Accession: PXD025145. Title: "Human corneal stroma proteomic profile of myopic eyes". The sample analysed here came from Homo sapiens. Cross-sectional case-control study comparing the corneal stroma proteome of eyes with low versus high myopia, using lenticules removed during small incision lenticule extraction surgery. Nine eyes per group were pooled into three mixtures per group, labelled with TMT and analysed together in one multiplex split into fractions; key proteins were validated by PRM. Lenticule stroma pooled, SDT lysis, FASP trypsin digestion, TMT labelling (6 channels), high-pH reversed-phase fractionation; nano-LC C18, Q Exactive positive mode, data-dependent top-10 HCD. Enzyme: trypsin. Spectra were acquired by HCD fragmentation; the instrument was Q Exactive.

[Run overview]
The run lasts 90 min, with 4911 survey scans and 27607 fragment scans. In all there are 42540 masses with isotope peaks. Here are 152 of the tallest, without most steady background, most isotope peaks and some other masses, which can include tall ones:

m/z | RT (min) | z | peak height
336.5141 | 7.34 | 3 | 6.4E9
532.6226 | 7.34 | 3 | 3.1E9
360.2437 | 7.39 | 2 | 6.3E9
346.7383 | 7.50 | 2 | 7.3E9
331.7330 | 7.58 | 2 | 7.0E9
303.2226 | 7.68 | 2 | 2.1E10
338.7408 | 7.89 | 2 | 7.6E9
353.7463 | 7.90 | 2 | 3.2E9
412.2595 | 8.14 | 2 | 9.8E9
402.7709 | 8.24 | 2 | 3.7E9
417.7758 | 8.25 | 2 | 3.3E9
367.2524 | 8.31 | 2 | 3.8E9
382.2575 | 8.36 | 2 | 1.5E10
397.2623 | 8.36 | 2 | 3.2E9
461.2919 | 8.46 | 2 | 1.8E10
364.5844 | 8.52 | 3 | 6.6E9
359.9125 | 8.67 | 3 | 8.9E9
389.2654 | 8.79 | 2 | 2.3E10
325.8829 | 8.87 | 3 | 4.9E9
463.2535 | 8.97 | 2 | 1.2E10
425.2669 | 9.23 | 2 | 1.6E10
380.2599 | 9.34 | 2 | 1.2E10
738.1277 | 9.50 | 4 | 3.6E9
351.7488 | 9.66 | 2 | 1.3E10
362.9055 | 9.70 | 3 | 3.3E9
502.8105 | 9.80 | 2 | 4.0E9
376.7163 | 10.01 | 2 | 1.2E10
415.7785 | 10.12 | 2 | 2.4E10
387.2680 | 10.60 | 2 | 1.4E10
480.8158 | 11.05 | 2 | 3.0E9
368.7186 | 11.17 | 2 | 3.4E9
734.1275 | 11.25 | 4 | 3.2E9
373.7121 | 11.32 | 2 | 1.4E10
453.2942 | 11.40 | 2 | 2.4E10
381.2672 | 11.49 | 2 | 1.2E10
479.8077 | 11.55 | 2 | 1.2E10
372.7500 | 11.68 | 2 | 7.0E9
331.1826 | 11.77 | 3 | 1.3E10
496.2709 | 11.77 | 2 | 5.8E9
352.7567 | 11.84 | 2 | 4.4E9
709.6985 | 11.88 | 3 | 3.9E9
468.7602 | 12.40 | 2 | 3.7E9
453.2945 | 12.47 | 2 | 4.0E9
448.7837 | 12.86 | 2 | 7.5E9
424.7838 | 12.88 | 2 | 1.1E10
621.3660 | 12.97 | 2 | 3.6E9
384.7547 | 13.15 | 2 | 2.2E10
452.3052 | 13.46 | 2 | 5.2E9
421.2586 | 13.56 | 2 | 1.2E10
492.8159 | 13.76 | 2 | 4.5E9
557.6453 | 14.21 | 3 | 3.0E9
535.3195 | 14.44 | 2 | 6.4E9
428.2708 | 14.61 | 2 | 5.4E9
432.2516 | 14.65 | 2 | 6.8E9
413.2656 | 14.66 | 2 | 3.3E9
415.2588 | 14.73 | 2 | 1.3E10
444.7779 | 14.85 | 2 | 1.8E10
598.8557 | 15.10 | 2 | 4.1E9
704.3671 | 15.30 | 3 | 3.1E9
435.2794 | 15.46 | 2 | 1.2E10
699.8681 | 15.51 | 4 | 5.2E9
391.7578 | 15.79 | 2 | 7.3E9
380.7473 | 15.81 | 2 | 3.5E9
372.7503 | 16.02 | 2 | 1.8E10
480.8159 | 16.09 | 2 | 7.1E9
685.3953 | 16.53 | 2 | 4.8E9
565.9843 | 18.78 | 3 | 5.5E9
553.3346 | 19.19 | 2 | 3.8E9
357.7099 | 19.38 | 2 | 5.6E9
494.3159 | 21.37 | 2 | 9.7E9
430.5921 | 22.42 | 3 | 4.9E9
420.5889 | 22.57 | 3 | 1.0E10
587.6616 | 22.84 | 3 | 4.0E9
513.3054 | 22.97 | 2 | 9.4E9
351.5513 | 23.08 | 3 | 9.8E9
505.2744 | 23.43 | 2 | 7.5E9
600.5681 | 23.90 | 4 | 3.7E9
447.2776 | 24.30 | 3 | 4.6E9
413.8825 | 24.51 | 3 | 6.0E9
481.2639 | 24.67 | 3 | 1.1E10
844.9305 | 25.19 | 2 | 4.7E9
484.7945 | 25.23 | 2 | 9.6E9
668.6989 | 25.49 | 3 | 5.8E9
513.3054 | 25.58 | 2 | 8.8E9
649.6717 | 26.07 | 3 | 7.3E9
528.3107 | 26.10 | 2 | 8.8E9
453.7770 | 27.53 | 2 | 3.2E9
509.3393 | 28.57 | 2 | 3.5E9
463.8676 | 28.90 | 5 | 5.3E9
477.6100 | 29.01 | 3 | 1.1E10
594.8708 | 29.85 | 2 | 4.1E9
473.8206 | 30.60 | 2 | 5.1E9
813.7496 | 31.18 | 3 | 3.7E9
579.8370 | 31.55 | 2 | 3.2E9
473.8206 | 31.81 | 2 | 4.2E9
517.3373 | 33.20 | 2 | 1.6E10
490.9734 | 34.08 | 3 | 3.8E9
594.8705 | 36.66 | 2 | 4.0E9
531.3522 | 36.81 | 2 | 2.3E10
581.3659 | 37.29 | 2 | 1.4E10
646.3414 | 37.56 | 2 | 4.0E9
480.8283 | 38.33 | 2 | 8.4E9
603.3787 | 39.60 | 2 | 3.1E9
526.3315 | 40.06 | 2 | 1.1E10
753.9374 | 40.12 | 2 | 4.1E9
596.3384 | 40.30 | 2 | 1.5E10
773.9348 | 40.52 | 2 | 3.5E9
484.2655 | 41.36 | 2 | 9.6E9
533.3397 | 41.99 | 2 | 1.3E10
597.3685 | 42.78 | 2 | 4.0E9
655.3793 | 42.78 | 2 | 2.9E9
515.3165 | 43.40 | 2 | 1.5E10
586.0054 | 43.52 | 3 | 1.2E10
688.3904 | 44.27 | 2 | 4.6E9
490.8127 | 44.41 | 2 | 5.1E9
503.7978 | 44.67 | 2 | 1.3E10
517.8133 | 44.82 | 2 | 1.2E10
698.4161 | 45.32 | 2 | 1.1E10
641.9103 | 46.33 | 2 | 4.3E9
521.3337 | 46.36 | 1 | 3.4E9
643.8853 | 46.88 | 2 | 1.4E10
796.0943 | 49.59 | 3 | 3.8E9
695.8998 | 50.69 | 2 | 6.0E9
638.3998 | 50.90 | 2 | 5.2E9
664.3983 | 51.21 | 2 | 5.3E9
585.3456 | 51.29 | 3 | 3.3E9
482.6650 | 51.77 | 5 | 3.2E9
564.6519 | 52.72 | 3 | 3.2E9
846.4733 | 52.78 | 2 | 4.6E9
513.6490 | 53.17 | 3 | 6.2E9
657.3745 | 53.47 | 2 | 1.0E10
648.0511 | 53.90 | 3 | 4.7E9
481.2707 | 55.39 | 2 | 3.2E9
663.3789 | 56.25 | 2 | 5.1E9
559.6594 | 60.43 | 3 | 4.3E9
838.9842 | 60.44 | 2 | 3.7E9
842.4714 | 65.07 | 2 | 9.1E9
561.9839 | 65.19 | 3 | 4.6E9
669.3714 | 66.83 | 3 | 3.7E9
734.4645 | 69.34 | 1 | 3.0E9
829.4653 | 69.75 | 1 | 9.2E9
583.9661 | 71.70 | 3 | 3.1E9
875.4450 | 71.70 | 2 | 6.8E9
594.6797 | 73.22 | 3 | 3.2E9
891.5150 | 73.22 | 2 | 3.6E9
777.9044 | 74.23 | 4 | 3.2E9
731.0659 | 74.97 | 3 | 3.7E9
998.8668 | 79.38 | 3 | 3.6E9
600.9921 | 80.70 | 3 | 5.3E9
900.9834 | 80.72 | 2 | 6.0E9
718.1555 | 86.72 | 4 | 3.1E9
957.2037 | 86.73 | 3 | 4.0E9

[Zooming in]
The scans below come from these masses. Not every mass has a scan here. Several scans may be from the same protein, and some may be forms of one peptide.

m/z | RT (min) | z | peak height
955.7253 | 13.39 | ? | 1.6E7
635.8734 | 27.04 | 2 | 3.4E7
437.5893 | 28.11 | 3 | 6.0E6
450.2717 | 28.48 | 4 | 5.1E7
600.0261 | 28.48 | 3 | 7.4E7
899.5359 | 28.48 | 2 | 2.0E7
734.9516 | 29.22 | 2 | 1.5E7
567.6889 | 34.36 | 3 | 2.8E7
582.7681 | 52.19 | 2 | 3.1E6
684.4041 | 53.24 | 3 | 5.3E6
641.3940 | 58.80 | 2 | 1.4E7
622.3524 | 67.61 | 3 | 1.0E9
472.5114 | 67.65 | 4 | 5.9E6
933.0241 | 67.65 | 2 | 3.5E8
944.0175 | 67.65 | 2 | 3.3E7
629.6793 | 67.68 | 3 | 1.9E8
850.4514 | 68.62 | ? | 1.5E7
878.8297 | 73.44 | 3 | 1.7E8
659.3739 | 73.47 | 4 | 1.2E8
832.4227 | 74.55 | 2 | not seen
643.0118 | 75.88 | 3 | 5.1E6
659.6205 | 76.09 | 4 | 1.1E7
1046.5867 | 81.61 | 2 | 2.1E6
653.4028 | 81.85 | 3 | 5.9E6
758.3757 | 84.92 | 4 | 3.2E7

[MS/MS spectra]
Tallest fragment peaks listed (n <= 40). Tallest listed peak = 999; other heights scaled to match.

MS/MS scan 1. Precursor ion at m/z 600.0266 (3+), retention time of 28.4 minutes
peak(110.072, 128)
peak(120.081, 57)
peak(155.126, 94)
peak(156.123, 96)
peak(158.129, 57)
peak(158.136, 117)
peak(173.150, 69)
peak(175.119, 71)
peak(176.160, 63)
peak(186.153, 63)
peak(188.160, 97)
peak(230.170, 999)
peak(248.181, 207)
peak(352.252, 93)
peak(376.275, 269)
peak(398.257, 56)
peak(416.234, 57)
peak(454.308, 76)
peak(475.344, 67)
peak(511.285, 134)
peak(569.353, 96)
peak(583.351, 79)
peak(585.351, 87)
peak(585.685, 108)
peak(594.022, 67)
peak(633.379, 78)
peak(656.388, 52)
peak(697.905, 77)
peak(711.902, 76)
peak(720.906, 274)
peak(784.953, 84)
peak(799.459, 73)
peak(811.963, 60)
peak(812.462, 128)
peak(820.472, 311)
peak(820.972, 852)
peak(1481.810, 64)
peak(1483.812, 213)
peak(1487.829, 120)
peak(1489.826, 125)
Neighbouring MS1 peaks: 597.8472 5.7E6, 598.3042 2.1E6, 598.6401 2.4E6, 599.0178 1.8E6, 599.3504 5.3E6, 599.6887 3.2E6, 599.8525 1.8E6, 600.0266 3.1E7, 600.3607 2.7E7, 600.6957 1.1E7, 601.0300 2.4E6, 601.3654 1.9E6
Leading candidate: no confident match

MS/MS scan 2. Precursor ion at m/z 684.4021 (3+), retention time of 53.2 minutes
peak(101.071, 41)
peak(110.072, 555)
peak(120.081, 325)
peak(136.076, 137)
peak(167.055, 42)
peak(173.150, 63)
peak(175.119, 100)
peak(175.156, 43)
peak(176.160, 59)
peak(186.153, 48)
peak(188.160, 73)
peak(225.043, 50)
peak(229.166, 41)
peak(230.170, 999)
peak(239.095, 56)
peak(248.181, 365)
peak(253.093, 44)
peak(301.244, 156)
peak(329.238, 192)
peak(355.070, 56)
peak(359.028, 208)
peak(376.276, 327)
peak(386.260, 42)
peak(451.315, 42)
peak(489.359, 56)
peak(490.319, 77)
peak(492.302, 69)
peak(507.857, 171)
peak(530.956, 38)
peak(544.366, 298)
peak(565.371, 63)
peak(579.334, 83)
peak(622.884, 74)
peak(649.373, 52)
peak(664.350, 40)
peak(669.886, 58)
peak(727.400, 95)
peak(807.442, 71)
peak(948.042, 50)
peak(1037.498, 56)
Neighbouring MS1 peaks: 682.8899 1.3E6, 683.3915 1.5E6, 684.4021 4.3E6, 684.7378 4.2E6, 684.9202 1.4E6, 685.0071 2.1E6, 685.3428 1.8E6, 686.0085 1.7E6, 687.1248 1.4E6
Leading candidate: [TMT6plex]-VYSLN[Deamidated]DDLK[TMT6plex]PAK[TMT6plex], 98%
Annotation:
* 230.170 = tag ion
* 376.276 = y1
* 544.366 = y3
* 329.238 = b1
* 507.857 = y5²⁺
* 301.244 = a1
* 136.076 = Y immonium
* 579.334 = b3
* 622.884 = y7²⁺
* 807.442 = b5
* 492.302 = b2
* 565.371 = y6²⁺
* 1037.498 = b7
* 451.315 = y4²⁺

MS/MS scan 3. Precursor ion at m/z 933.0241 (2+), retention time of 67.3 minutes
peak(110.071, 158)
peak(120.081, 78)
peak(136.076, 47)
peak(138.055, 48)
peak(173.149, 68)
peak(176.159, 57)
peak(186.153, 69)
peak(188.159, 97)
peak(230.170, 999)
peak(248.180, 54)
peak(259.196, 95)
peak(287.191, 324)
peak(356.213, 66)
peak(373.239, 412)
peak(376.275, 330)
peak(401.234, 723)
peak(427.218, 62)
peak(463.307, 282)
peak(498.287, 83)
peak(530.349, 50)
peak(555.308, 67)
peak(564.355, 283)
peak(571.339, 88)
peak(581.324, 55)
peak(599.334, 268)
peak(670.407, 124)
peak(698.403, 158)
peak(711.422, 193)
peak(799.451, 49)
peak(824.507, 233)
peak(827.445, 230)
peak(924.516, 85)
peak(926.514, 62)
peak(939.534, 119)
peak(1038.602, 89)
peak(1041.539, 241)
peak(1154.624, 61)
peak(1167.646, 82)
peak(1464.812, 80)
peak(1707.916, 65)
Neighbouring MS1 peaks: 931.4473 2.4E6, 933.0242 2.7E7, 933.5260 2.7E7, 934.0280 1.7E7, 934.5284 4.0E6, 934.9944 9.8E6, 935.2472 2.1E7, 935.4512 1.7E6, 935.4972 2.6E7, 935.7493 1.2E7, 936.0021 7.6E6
Leading candidate: [TMT6plex]-GNPTVEVDLFTSK[TMT6plex], 99%
Annotation:
* 230.170 = tag ion
* 401.234 = b2
* 373.239 = a2
* 376.275 = y1
* 287.191 = b1
* 564.355 = y3
* 463.307 = y2
* 599.334 = b4
* 1041.539 = b8
* 824.507 = y5
* 827.445 = b6
* 711.422 = y4
* 698.403 = b5
* 670.407 = a5
* 939.534 = y6
* 259.196 = a1
* 1038.602 = y7
* 571.339 = a4
* 924.516 = p-NH3²⁺
* 498.287 = b3
* 1167.646 = y8
* 1464.812 = y11
* 120.081 = F immonium
* 926.514 = b7
* 427.218 = int PTVE
* 1154.624 = b9
* 581.324 = b4-H2O
* 799.451 = a6

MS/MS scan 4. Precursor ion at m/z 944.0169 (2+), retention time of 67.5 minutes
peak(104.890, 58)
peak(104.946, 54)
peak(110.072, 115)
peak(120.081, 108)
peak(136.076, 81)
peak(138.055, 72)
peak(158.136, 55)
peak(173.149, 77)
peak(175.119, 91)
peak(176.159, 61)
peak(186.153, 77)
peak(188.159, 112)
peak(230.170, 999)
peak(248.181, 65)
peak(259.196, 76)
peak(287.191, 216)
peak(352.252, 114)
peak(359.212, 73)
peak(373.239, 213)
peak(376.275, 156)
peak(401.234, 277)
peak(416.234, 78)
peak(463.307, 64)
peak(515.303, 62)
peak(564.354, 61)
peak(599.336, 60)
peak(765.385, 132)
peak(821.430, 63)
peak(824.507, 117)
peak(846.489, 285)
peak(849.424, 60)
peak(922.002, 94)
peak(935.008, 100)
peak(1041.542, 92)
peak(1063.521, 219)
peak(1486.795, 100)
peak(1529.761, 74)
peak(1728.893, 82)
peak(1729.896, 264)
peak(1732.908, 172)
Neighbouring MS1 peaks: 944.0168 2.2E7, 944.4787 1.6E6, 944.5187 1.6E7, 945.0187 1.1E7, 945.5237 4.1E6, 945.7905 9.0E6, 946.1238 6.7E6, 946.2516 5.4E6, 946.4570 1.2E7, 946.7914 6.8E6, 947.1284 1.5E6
Against scan 3, the neutral mass is about 21.99 Da heavier. Shared peaks include scan 3's b1, b2, b4, y1, y2, y3 and y5. Moved by the same mass: scan 3's b8 to 1063.521, y11 to 1486.795.
Leading candidate: [TMT6plex]-GNPTVEVDLFTSK[TMT6plex] plus a sodium ion in place of a proton (+21.982 Da), site not determined, 90%
Annotation:
* 230.170 = tag ion
* 401.234 = b2
* 1063.521 = b8
* 287.191 = b1
* 373.239 = a2
* 376.275 = y1
* 824.507 = y5
* 120.081 = F immonium
* 935.008 = p-H2O²⁺
* 1486.795 = y11
* 259.196 = a1
* 463.307 = y2
* 564.354 = y3
* 599.336 = b4

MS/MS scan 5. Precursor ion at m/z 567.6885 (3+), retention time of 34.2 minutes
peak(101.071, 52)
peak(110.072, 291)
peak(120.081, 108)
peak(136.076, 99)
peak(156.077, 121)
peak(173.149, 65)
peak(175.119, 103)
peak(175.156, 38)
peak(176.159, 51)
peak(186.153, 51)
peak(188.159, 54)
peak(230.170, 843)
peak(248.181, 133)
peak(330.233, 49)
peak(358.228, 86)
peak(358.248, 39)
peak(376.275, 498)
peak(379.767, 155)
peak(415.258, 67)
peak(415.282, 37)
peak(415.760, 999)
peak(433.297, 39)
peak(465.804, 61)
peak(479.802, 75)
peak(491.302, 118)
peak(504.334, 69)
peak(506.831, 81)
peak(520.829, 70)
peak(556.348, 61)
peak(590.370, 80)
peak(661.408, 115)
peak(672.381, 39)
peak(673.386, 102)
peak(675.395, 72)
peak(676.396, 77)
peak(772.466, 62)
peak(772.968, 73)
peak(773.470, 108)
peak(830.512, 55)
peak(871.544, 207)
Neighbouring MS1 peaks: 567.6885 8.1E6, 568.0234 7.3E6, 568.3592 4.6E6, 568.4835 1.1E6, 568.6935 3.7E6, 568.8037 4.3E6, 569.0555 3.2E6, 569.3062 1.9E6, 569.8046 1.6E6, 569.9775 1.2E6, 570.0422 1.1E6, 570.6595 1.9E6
Leading candidate: [TMT6plex]-QK[TMT6plex]DPLAVDK[TMT6plex], 99%
Annotation:
* 415.760 = b3²⁺
* 230.170 = tag ion
* 376.275 = y1
* 871.544 = y6
* 491.302 = y2
* 661.408 = y4
* 358.228 = b1
* 590.370 = y3
* 520.829 = b5²⁺
* 556.348 = b6²⁺
* 830.512 = b3
* 101.071 = Q immonium
* 330.233 = a1
* 358.248 = b2²⁺

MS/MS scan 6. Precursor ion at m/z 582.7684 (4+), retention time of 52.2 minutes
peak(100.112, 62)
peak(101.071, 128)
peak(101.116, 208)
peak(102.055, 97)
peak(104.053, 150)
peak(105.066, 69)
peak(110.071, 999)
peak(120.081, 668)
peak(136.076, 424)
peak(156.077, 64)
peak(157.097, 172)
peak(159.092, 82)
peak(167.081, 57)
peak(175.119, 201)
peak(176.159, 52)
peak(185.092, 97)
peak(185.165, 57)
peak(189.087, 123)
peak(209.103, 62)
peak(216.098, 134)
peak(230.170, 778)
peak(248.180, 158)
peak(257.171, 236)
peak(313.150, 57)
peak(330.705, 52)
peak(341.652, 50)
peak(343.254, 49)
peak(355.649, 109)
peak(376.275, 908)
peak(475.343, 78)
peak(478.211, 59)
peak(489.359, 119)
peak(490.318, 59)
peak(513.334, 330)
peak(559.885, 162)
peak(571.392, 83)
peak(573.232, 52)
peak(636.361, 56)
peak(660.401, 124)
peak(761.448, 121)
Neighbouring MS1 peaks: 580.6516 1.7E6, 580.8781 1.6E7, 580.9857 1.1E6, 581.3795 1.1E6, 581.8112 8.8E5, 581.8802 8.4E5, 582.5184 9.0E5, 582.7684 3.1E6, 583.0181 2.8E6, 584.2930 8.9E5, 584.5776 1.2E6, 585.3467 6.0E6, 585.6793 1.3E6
Leading candidate: PSQMEHAMETMM[Oxidation]FTFHK[TMT6plex], 35%; or PSQMEHAMETM[Oxidation]MFTFHK[TMT6plex], 30%; or PSQMEHAM[Oxidation]ETMMFTFHK[TMT6plex], 30%
Localization is not certain.
Annotation, assuming the first:
* 110.071 = H immonium
* 376.275 = y1
* 230.170 = tag ion
* 120.081 = F immonium
* 513.334 = y2
* 257.171 = y2²⁺
* 157.097 = a2
* 104.053 = M immonium
* 216.098 = int SQ
* 101.071 = Q immonium
* 660.401 = y3
* 761.448 = y4
* 355.649 = b6²⁺
* 102.055 = E immonium
* 185.092 = b2
* 209.103 = int HA
* 167.081 = b2-H2O
* 313.150 = b3
* 330.705 = y3²⁺
* 573.232 = b5

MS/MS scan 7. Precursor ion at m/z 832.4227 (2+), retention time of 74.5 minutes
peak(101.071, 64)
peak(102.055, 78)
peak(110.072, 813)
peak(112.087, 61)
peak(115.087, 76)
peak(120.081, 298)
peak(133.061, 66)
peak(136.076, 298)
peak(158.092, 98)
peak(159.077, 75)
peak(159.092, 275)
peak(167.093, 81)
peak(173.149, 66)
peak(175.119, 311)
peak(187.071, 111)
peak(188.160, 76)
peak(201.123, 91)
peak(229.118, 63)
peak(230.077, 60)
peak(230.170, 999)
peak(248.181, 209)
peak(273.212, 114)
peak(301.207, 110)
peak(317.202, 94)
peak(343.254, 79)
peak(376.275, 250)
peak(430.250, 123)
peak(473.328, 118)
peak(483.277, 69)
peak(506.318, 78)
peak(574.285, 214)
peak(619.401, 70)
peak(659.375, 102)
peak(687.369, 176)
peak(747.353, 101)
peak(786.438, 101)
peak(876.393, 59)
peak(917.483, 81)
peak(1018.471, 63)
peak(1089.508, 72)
Leading candidate: [TMT6plex]-AEMADQ[Deamidated]AAAWLTR, 99%
Annotation:
* 230.170 = tag ion
* 175.119 = y1
* 159.092 = W immonium
* 430.250 = b2
* 273.212 = a1
* 301.207 = b1
* 747.353 = b5
* 158.092 = y1-NH3
* 917.483 = y8
* 102.055 = E immonium
* 1089.508 = b9
* 1018.471 = b8
* 112.087 = R-NH3 immonium
* 876.393 = b6

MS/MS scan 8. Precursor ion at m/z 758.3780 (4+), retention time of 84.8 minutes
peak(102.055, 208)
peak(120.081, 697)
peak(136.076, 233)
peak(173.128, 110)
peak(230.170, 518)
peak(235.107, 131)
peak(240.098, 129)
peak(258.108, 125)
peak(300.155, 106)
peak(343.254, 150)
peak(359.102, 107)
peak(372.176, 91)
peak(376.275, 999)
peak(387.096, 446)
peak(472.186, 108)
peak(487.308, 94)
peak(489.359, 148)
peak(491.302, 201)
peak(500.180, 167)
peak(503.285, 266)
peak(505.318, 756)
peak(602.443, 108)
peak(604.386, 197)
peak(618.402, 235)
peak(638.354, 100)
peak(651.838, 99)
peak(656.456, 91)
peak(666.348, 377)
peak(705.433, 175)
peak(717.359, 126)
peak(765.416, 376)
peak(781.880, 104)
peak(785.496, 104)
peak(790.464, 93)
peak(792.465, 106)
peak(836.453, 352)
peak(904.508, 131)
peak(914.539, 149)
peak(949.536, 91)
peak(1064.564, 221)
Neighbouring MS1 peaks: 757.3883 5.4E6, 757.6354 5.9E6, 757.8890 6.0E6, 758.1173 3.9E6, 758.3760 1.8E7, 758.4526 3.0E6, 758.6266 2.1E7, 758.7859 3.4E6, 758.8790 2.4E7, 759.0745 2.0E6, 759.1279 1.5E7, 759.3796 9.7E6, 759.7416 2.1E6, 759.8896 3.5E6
Leading candidate: not identified

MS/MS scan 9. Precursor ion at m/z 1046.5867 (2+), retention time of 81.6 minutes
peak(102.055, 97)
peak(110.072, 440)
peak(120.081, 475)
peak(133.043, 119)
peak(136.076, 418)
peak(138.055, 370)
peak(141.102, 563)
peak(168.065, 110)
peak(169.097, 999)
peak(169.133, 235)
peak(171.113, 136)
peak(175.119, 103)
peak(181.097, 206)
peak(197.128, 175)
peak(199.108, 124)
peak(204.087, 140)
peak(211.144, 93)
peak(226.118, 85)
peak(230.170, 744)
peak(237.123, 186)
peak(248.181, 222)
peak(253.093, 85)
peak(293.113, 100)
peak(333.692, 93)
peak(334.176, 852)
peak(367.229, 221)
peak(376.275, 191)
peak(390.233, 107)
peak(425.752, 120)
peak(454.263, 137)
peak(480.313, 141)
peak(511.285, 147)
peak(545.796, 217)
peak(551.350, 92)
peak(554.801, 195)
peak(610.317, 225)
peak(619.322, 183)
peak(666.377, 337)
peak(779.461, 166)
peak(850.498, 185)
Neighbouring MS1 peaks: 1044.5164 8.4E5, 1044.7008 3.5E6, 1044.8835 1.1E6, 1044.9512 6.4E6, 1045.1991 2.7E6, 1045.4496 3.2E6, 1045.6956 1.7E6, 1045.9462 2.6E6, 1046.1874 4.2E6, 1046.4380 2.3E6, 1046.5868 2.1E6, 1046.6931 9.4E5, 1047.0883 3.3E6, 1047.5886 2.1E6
Leading candidate: [TMT6plex]-HIADLAGNSEVILPVPAF, 99%
Annotation:
* 334.176 = y3
* 230.170 = tag ion
* 120.081 = F immonium
* 110.072 = H immonium
* 666.377 = b4
* 610.317 = b10-H2O²⁺
* 367.229 = b1
* 545.796 = b9-H2O²⁺
* 554.801 = b9²⁺
* 237.123 = y2
* 850.498 = b6
* 619.322 = b10²⁺
* 779.461 = b5
* 480.313 = b2
* 102.055 = E immonium
* 551.350 = b3

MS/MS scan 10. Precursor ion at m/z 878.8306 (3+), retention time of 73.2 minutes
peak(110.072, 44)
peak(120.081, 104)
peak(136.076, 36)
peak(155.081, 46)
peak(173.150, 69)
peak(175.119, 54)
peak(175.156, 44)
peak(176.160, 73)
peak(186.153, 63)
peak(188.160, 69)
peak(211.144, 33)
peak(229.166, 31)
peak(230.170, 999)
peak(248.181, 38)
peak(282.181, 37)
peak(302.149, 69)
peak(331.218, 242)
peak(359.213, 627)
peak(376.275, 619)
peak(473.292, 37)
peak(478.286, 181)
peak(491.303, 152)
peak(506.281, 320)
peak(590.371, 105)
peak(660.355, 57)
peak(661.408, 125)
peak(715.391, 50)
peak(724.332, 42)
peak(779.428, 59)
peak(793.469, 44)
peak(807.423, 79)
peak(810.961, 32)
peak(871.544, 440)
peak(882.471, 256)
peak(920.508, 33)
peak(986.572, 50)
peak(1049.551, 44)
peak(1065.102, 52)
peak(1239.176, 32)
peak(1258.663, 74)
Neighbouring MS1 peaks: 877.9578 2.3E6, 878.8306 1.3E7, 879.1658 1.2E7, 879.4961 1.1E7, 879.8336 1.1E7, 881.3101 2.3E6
Relative to scan 5, this peptide measures about 933.43 Da heavier. The peaks in common include scan 5's y1, y2, y3, y4 and y6. Shifted by that mass, divided by the ion's charge: scan 5's b3²⁺ to 882.471 (b11²⁺ here).
Leading candidate: [TMT6plex]-EFPGFLENQK[TMT6plex]DPLAVDK[TMT6plex], 99%
Annotation:
* 230.170 = tag ion
* 359.213 = b1
* 376.275 = y1
* 871.544 = y6
* 506.281 = b2
* 882.471 = b11²⁺
* 331.218 = a1
* 478.286 = a2
* 491.303 = y2
* 661.408 = y4
* 590.371 = y3
* 120.081 = F immonium
* 807.423 = b5
* 302.149 = int FPG
* 779.428 = a5
* 660.355 = b4
* 1065.102 = y15²⁺
* 986.572 = y7
* 715.391 = int NQK[TMT6plex]D
* 155.081 = int PG
* 793.469 = y10²⁺
* 1049.551 = b7
* 282.181 = int PLA
* 473.292 = y2-H2O
* 920.508 = b6
* 211.144 = int PL

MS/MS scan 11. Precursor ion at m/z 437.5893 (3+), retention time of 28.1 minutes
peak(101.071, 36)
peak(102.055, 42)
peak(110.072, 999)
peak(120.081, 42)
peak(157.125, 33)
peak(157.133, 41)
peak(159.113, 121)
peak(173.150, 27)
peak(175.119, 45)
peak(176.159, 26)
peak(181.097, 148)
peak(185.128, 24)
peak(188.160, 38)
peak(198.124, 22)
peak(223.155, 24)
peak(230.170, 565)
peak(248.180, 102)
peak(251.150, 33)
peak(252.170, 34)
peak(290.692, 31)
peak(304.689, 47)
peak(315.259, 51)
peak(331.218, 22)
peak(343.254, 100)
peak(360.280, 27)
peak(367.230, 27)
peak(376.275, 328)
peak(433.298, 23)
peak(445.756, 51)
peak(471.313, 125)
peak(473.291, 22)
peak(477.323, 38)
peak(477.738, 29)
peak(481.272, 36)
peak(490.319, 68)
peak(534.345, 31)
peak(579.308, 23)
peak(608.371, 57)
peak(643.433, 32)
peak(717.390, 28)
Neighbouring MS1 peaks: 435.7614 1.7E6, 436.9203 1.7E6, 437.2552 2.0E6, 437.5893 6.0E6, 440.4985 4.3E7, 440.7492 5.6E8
Leading candidate: unknown

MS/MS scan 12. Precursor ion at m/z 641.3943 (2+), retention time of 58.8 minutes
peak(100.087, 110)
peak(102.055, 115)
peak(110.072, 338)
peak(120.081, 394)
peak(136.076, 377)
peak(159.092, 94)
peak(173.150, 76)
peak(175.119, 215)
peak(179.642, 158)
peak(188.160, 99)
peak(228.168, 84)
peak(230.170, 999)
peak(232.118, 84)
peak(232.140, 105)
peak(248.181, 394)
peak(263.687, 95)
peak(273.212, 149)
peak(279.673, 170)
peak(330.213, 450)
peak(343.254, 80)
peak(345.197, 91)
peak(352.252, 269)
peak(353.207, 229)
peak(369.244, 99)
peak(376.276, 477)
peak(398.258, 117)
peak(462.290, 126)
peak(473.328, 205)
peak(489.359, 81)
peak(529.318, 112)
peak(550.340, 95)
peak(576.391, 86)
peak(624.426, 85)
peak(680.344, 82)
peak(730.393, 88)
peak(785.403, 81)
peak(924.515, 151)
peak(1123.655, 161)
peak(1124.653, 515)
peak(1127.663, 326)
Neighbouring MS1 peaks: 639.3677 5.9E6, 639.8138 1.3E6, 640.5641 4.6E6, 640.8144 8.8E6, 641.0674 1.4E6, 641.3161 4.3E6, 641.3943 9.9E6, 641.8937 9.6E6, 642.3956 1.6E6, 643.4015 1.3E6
Leading candidate: [TMT6plex]-EGLELLK[TMT6plex], carrying a sodium ion in place of a proton (+21.982 Da) at an undetermined site, 40%; or anything else, 60%
Annotation:
* 230.170 = tag ion
* 376.276 = y1
* 462.290 = y6²⁺
* 102.055 = E immonium
* 529.318 = b3
* 680.344 = b4
* 489.359 = y2

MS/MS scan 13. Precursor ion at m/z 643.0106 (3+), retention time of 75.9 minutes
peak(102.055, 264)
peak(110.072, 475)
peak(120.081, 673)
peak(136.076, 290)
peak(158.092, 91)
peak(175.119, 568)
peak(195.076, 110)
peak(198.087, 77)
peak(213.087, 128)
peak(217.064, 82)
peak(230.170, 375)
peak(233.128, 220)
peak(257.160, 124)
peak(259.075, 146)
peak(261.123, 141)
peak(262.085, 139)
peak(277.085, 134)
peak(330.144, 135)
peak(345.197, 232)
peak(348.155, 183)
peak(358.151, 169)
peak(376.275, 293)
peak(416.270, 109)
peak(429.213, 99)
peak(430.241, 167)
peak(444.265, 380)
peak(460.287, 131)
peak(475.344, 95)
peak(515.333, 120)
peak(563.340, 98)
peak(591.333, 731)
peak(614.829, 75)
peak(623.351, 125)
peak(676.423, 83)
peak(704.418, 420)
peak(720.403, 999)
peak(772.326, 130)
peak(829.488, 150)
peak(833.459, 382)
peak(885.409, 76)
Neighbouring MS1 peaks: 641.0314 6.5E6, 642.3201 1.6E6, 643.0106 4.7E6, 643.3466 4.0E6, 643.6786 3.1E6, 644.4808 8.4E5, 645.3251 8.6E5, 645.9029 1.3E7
Leading candidate: [TMT6plex]-DVFLEM[Oxidation]NIPYSVVR, 99%
Annotation:
* 720.403 = y6
* 591.333 = b3
* 120.081 = F immonium
* 175.119 = y1
* 704.418 = b4
* 833.459 = b5
* 444.265 = b2
* 230.170 = tag ion
* 136.076 = Y immonium
* 102.055 = E immonium
* 345.197 = b1
* 233.128 = int PY-CO
* 348.155 = int PYS
* 259.075 = int EM[Oxidation]-H2O
* 261.123 = int PY
* 262.085 = int M[Oxidation]N
* 330.144 = int PYS-H2O
* 277.085 = int EM[Oxidation]
* 460.287 = y4
* 623.351 = y5
* 257.160 = y2-NH3
* 416.270 = a2
* 563.340 = a3
* 158.092 = y1-NH3
* 676.423 = a4

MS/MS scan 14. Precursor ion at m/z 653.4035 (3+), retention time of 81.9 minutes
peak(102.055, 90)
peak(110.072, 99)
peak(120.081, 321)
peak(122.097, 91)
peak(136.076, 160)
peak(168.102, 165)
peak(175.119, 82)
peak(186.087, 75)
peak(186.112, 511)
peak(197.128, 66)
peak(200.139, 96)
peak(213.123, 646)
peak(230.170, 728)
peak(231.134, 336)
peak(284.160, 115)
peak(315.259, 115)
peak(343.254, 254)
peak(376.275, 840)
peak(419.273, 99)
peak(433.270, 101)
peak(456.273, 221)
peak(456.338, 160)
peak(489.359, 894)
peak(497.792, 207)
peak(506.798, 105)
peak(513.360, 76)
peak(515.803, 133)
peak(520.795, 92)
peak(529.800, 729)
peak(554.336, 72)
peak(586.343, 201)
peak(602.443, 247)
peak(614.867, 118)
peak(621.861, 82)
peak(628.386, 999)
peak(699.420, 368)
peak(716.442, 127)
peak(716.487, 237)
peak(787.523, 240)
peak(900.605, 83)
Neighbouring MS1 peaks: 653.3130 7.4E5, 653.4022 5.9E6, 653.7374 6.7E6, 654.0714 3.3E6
Leading candidate: [TMT6plex]-SAM[Oxidation]RK[TMT6plex]GHNLLK[TMT6plex], 45%; or anything else, 55%
Annotation:
* 489.359 = y2
* 376.275 = y1
* 230.170 = tag ion
* 602.443 = y3
* 716.487 = y4
* 110.072 = H immonium
* 621.861 = b7²⁺

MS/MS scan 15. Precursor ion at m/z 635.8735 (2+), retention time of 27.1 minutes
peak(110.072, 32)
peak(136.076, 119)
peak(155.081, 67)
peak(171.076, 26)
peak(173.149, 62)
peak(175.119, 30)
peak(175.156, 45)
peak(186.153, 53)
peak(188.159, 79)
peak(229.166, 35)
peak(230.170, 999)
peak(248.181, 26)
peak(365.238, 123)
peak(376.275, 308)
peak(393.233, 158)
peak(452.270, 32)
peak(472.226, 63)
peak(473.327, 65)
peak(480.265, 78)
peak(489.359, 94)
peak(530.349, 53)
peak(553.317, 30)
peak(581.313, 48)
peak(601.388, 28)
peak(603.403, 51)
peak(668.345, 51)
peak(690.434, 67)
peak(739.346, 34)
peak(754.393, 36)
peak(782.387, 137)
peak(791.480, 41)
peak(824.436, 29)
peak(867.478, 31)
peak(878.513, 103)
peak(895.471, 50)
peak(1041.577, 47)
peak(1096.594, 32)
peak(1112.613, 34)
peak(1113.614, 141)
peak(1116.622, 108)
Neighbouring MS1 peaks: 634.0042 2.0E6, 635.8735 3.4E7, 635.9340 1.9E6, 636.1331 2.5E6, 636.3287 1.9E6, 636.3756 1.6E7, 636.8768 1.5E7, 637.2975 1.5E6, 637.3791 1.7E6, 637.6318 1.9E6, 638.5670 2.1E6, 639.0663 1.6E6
Leading candidate: [TMT6plex]-YSTSNIK[TMT6plex], 99%
Annotation:
* 230.170 = tag ion
* 376.275 = y1
* 393.233 = b1
* 782.387 = b5
* 365.238 = a1
* 136.076 = Y immonium
* 878.513 = y6
* 489.359 = y2
* 480.265 = b2
* 690.434 = y4
* 668.345 = b4
* 603.403 = y3
* 895.471 = b6
* 581.313 = b3
* 791.480 = y5
* 754.393 = a5
* 452.270 = a2
* 867.478 = a6
* 553.317 = a3

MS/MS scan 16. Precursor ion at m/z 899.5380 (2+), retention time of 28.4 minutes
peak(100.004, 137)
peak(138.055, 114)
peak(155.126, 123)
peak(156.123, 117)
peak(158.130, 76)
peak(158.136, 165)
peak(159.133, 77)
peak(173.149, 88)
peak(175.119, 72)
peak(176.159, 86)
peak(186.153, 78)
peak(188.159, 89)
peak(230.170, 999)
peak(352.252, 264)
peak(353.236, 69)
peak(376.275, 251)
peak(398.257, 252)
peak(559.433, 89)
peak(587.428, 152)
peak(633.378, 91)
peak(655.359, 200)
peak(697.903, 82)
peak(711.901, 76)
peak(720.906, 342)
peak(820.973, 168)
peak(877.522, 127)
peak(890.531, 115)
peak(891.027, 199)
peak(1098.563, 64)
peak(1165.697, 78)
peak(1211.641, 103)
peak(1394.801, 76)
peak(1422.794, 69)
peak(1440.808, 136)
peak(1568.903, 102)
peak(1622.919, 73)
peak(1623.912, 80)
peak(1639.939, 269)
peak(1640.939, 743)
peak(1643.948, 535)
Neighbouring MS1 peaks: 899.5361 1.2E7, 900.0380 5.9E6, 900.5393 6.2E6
Leading candidate: [TMT6plex]-K[TMT6plex]LNVTEQEK[TMT6plex] + a sodium ion in place of a proton (+21.982 Da) (site open), 90%
Annotation:
* 230.170 = tag ion
* 376.275 = y1
* 891.027 = p-NH3²⁺
* 587.428 = b1
* 890.531 = p-H2O²⁺
* 1211.641 = y8
* 633.378 = y3
* 559.433 = a1
* 1165.697 = b6
* 711.901 = b8²⁺
* 1394.801 = a8
* 1422.794 = b8
* 1098.563 = y7

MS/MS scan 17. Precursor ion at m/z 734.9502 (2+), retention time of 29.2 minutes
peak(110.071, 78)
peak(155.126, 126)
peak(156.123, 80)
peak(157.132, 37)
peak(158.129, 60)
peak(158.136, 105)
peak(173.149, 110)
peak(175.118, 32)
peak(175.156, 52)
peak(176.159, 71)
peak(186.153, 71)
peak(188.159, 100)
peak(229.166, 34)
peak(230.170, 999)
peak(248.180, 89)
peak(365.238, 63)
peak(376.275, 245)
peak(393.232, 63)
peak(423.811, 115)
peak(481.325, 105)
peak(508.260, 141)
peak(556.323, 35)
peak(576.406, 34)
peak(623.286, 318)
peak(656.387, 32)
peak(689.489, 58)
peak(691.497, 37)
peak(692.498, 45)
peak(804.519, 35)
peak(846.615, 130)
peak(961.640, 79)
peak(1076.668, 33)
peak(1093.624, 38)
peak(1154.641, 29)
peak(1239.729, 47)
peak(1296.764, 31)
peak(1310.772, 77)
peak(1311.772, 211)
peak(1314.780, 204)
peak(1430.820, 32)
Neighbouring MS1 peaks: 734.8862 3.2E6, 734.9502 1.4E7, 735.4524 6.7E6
Leading candidate: no reliable match

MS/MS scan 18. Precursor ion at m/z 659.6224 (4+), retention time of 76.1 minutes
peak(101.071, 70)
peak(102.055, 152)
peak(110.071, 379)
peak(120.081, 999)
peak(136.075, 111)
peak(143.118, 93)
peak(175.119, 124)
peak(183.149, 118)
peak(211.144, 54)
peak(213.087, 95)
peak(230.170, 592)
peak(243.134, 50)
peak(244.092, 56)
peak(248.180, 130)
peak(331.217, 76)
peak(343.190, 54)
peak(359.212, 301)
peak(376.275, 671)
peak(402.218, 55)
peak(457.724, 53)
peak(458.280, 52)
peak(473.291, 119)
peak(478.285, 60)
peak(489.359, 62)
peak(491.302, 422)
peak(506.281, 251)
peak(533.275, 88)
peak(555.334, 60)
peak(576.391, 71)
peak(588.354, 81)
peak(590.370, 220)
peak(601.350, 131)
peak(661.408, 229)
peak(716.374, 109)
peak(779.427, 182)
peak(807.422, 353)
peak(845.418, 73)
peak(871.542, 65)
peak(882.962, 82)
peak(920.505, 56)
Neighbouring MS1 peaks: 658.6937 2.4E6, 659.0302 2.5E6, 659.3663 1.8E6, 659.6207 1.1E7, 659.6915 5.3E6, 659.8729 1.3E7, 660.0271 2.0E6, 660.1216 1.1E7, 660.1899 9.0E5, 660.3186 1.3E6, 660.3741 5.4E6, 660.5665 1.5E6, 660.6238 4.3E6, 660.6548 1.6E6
Leading candidate: [TMT6plex]-EFPGFLEN[Deamidated]QK[TMT6plex]DPLAVDK[TMT6plex], 50%; or [TMT6plex]-EFPGFLENQ[Deamidated]K[TMT6plex]DPLAVDK[TMT6plex], 25%; or [TMT6plex]-EFPGFLENQK[TMT6plex]DPLAVDK[TMT6plex] isolated at M+1, 20%
Annotation, assuming the first:
* 120.081 = F immonium
* 376.275 = y1
* 230.170 = tag ion
* 491.302 = y2
* 807.422 = b5
* 359.212 = b1
* 506.281 = b2
* 661.408 = y4
* 590.370 = y3
* 779.427 = a5
* 102.055 = E immonium
* 601.350 = int N[Deamidated]QK[TMT6plex]
* 473.291 = y2-H2O
* 183.149 = int PL-CO
* 716.374 = int N[Deamidated]QK[TMT6plex]D
* 213.087 = int DP
* 882.962 = b11²⁺
* 331.217 = a1
* 101.071 = Q immonium
* 871.542 = y6
* 478.285 = a2
* 244.092 = int N[Deamidated]Q
* 920.505 = b6
* 211.144 = int PL
* 243.134 = int LE

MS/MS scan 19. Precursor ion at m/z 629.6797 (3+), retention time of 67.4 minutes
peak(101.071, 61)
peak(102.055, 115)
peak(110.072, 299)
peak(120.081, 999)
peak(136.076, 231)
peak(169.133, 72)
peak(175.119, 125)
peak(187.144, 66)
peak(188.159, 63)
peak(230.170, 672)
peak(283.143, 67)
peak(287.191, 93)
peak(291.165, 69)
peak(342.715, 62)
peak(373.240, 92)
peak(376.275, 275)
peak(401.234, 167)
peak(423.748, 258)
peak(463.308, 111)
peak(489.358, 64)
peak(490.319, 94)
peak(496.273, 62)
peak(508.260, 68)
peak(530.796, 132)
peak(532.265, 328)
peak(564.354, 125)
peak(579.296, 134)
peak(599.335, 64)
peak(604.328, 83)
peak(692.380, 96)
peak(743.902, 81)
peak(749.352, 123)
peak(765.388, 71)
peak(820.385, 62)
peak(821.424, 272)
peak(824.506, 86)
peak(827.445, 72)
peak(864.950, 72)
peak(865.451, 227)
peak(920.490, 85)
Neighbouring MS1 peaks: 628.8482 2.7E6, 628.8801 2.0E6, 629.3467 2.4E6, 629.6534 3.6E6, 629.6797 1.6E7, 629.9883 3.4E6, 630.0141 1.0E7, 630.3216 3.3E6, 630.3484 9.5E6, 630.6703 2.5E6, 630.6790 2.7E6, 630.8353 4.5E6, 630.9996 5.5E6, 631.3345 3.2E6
Same neutral mass as scan 4, in a different charge state and at about the same time. The peaks in common include that scan's b1, b2, b4, y1, y2, y3 and y5.
Leading candidate: [TMT6plex]-GNPTVEVDLFTSK[TMT6plex] with a sodium ion in place of a proton (+21.982 Da); the site is not settled, 90%
Annotation:
* 120.081 = F immonium
* 230.170 = tag ion
* 376.275 = y1
* 401.234 = b2
* 530.796 = y7²⁺
* 564.354 = y3
* 102.055 = E immonium
* 463.308 = y2
* 287.191 = b1
* 373.240 = a2
* 824.506 = y5
* 743.902 = y11²⁺
* 827.445 = b6
* 599.335 = b4
* 496.273 = y11³⁺

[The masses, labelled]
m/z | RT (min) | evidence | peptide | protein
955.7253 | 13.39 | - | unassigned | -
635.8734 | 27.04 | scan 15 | [TMT6plex]-YSTSNIK[TMT6plex] | C5
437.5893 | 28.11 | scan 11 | unassigned | -
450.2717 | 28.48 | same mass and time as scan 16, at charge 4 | [TMT6plex]-K[TMT6plex]LNVTEQEK[TMT6plex] and a sodium ion in place of a proton (+21.982 Da), position not fixed by the fragments | ENO1
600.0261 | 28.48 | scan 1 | unassigned | -
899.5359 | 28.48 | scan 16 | [TMT6plex]-K[TMT6plex]LNVTEQEK[TMT6plex] with a sodium ion in place of a proton (+21.982 Da); the site is not settled | ENO1
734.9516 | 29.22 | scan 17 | unassigned | -
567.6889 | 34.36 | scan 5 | [TMT6plex]-QK[TMT6plex]DPLAVDK[TMT6plex] | S100A10
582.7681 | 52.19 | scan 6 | PSQMEHAMETMM[Oxidation]FTFHK[TMT6plex] (site uncertain) | S100A10
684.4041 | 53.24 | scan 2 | [TMT6plex]-VYSLN[Deamidated]DDLK[TMT6plex]PAK[TMT6plex] | C5
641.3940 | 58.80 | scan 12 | [TMT6plex]-EGLELLK[TMT6plex] + a sodium ion in place of a proton (+21.982 Da) (site open) (only a guess) | ENO1 (or a close relative), if the peptide is right
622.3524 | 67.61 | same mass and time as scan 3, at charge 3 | [TMT6plex]-GNPTVEVDLFTSK[TMT6plex] | ENO1
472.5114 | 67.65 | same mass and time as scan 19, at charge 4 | [TMT6plex]-GNPTVEVDLFTSK[TMT6plex] + a sodium ion in place of a proton (+21.982 Da) (site open) | ENO1
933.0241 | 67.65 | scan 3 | [TMT6plex]-GNPTVEVDLFTSK[TMT6plex] | ENO1
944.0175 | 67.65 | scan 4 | [TMT6plex]-GNPTVEVDLFTSK[TMT6plex], carrying a sodium ion in place of a proton (+21.982 Da) at an undetermined site | ENO1
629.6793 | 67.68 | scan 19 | [TMT6plex]-GNPTVEVDLFTSK[TMT6plex] and a sodium ion in place of a proton (+21.982 Da), position not fixed by the fragments | ENO1
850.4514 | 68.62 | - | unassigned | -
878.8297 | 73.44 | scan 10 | [TMT6plex]-EFPGFLENQK[TMT6plex]DPLAVDK[TMT6plex] | S100A10
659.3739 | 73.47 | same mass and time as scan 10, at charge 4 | [TMT6plex]-EFPGFLENQK[TMT6plex]DPLAVDK[TMT6plex] | S100A10
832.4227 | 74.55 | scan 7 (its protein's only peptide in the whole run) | [TMT6plex]-AEMADQ[Deamidated]AAAWLTR | C4B (rests on one peptide)
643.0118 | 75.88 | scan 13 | [TMT6plex]-DVFLEM[Oxidation]NIPYSVVR | C5
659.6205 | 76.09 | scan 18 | [TMT6plex]-EFPGFLEN[Deamidated]QK[TMT6plex]DPLAVDK[TMT6plex] (modification uncertain) | S100A10
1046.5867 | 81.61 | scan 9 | [TMT6plex]-HIADLAGNSEVILPVPAF | ENO1
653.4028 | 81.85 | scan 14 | [TMT6plex]-SAM[Oxidation]RK[TMT6plex]GHNLLK[TMT6plex] (only a guess) | -
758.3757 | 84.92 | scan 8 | unassigned | -

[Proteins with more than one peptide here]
- Scans 2, 13 and 15: 3 peptides of Complement C5 (C5, P01031). These scans cover residues 145-156, 822-835 and 1509-1515 of its 1676 residues.
- Scans 3, 4, 9, 16 and 19: 3 peptides of Alpha-enolase (ENO1, P06733). These scans cover residues 16-28, 81-89 and 133-150 of its 434 residues. Scan 12 may belong here too.
- Scans 5, 6, 10 and 18: 3 peptides of Protein S100-A10 (S100A10, P60903). These scans cover residues 2-18 and 38-54 of its 97 residues.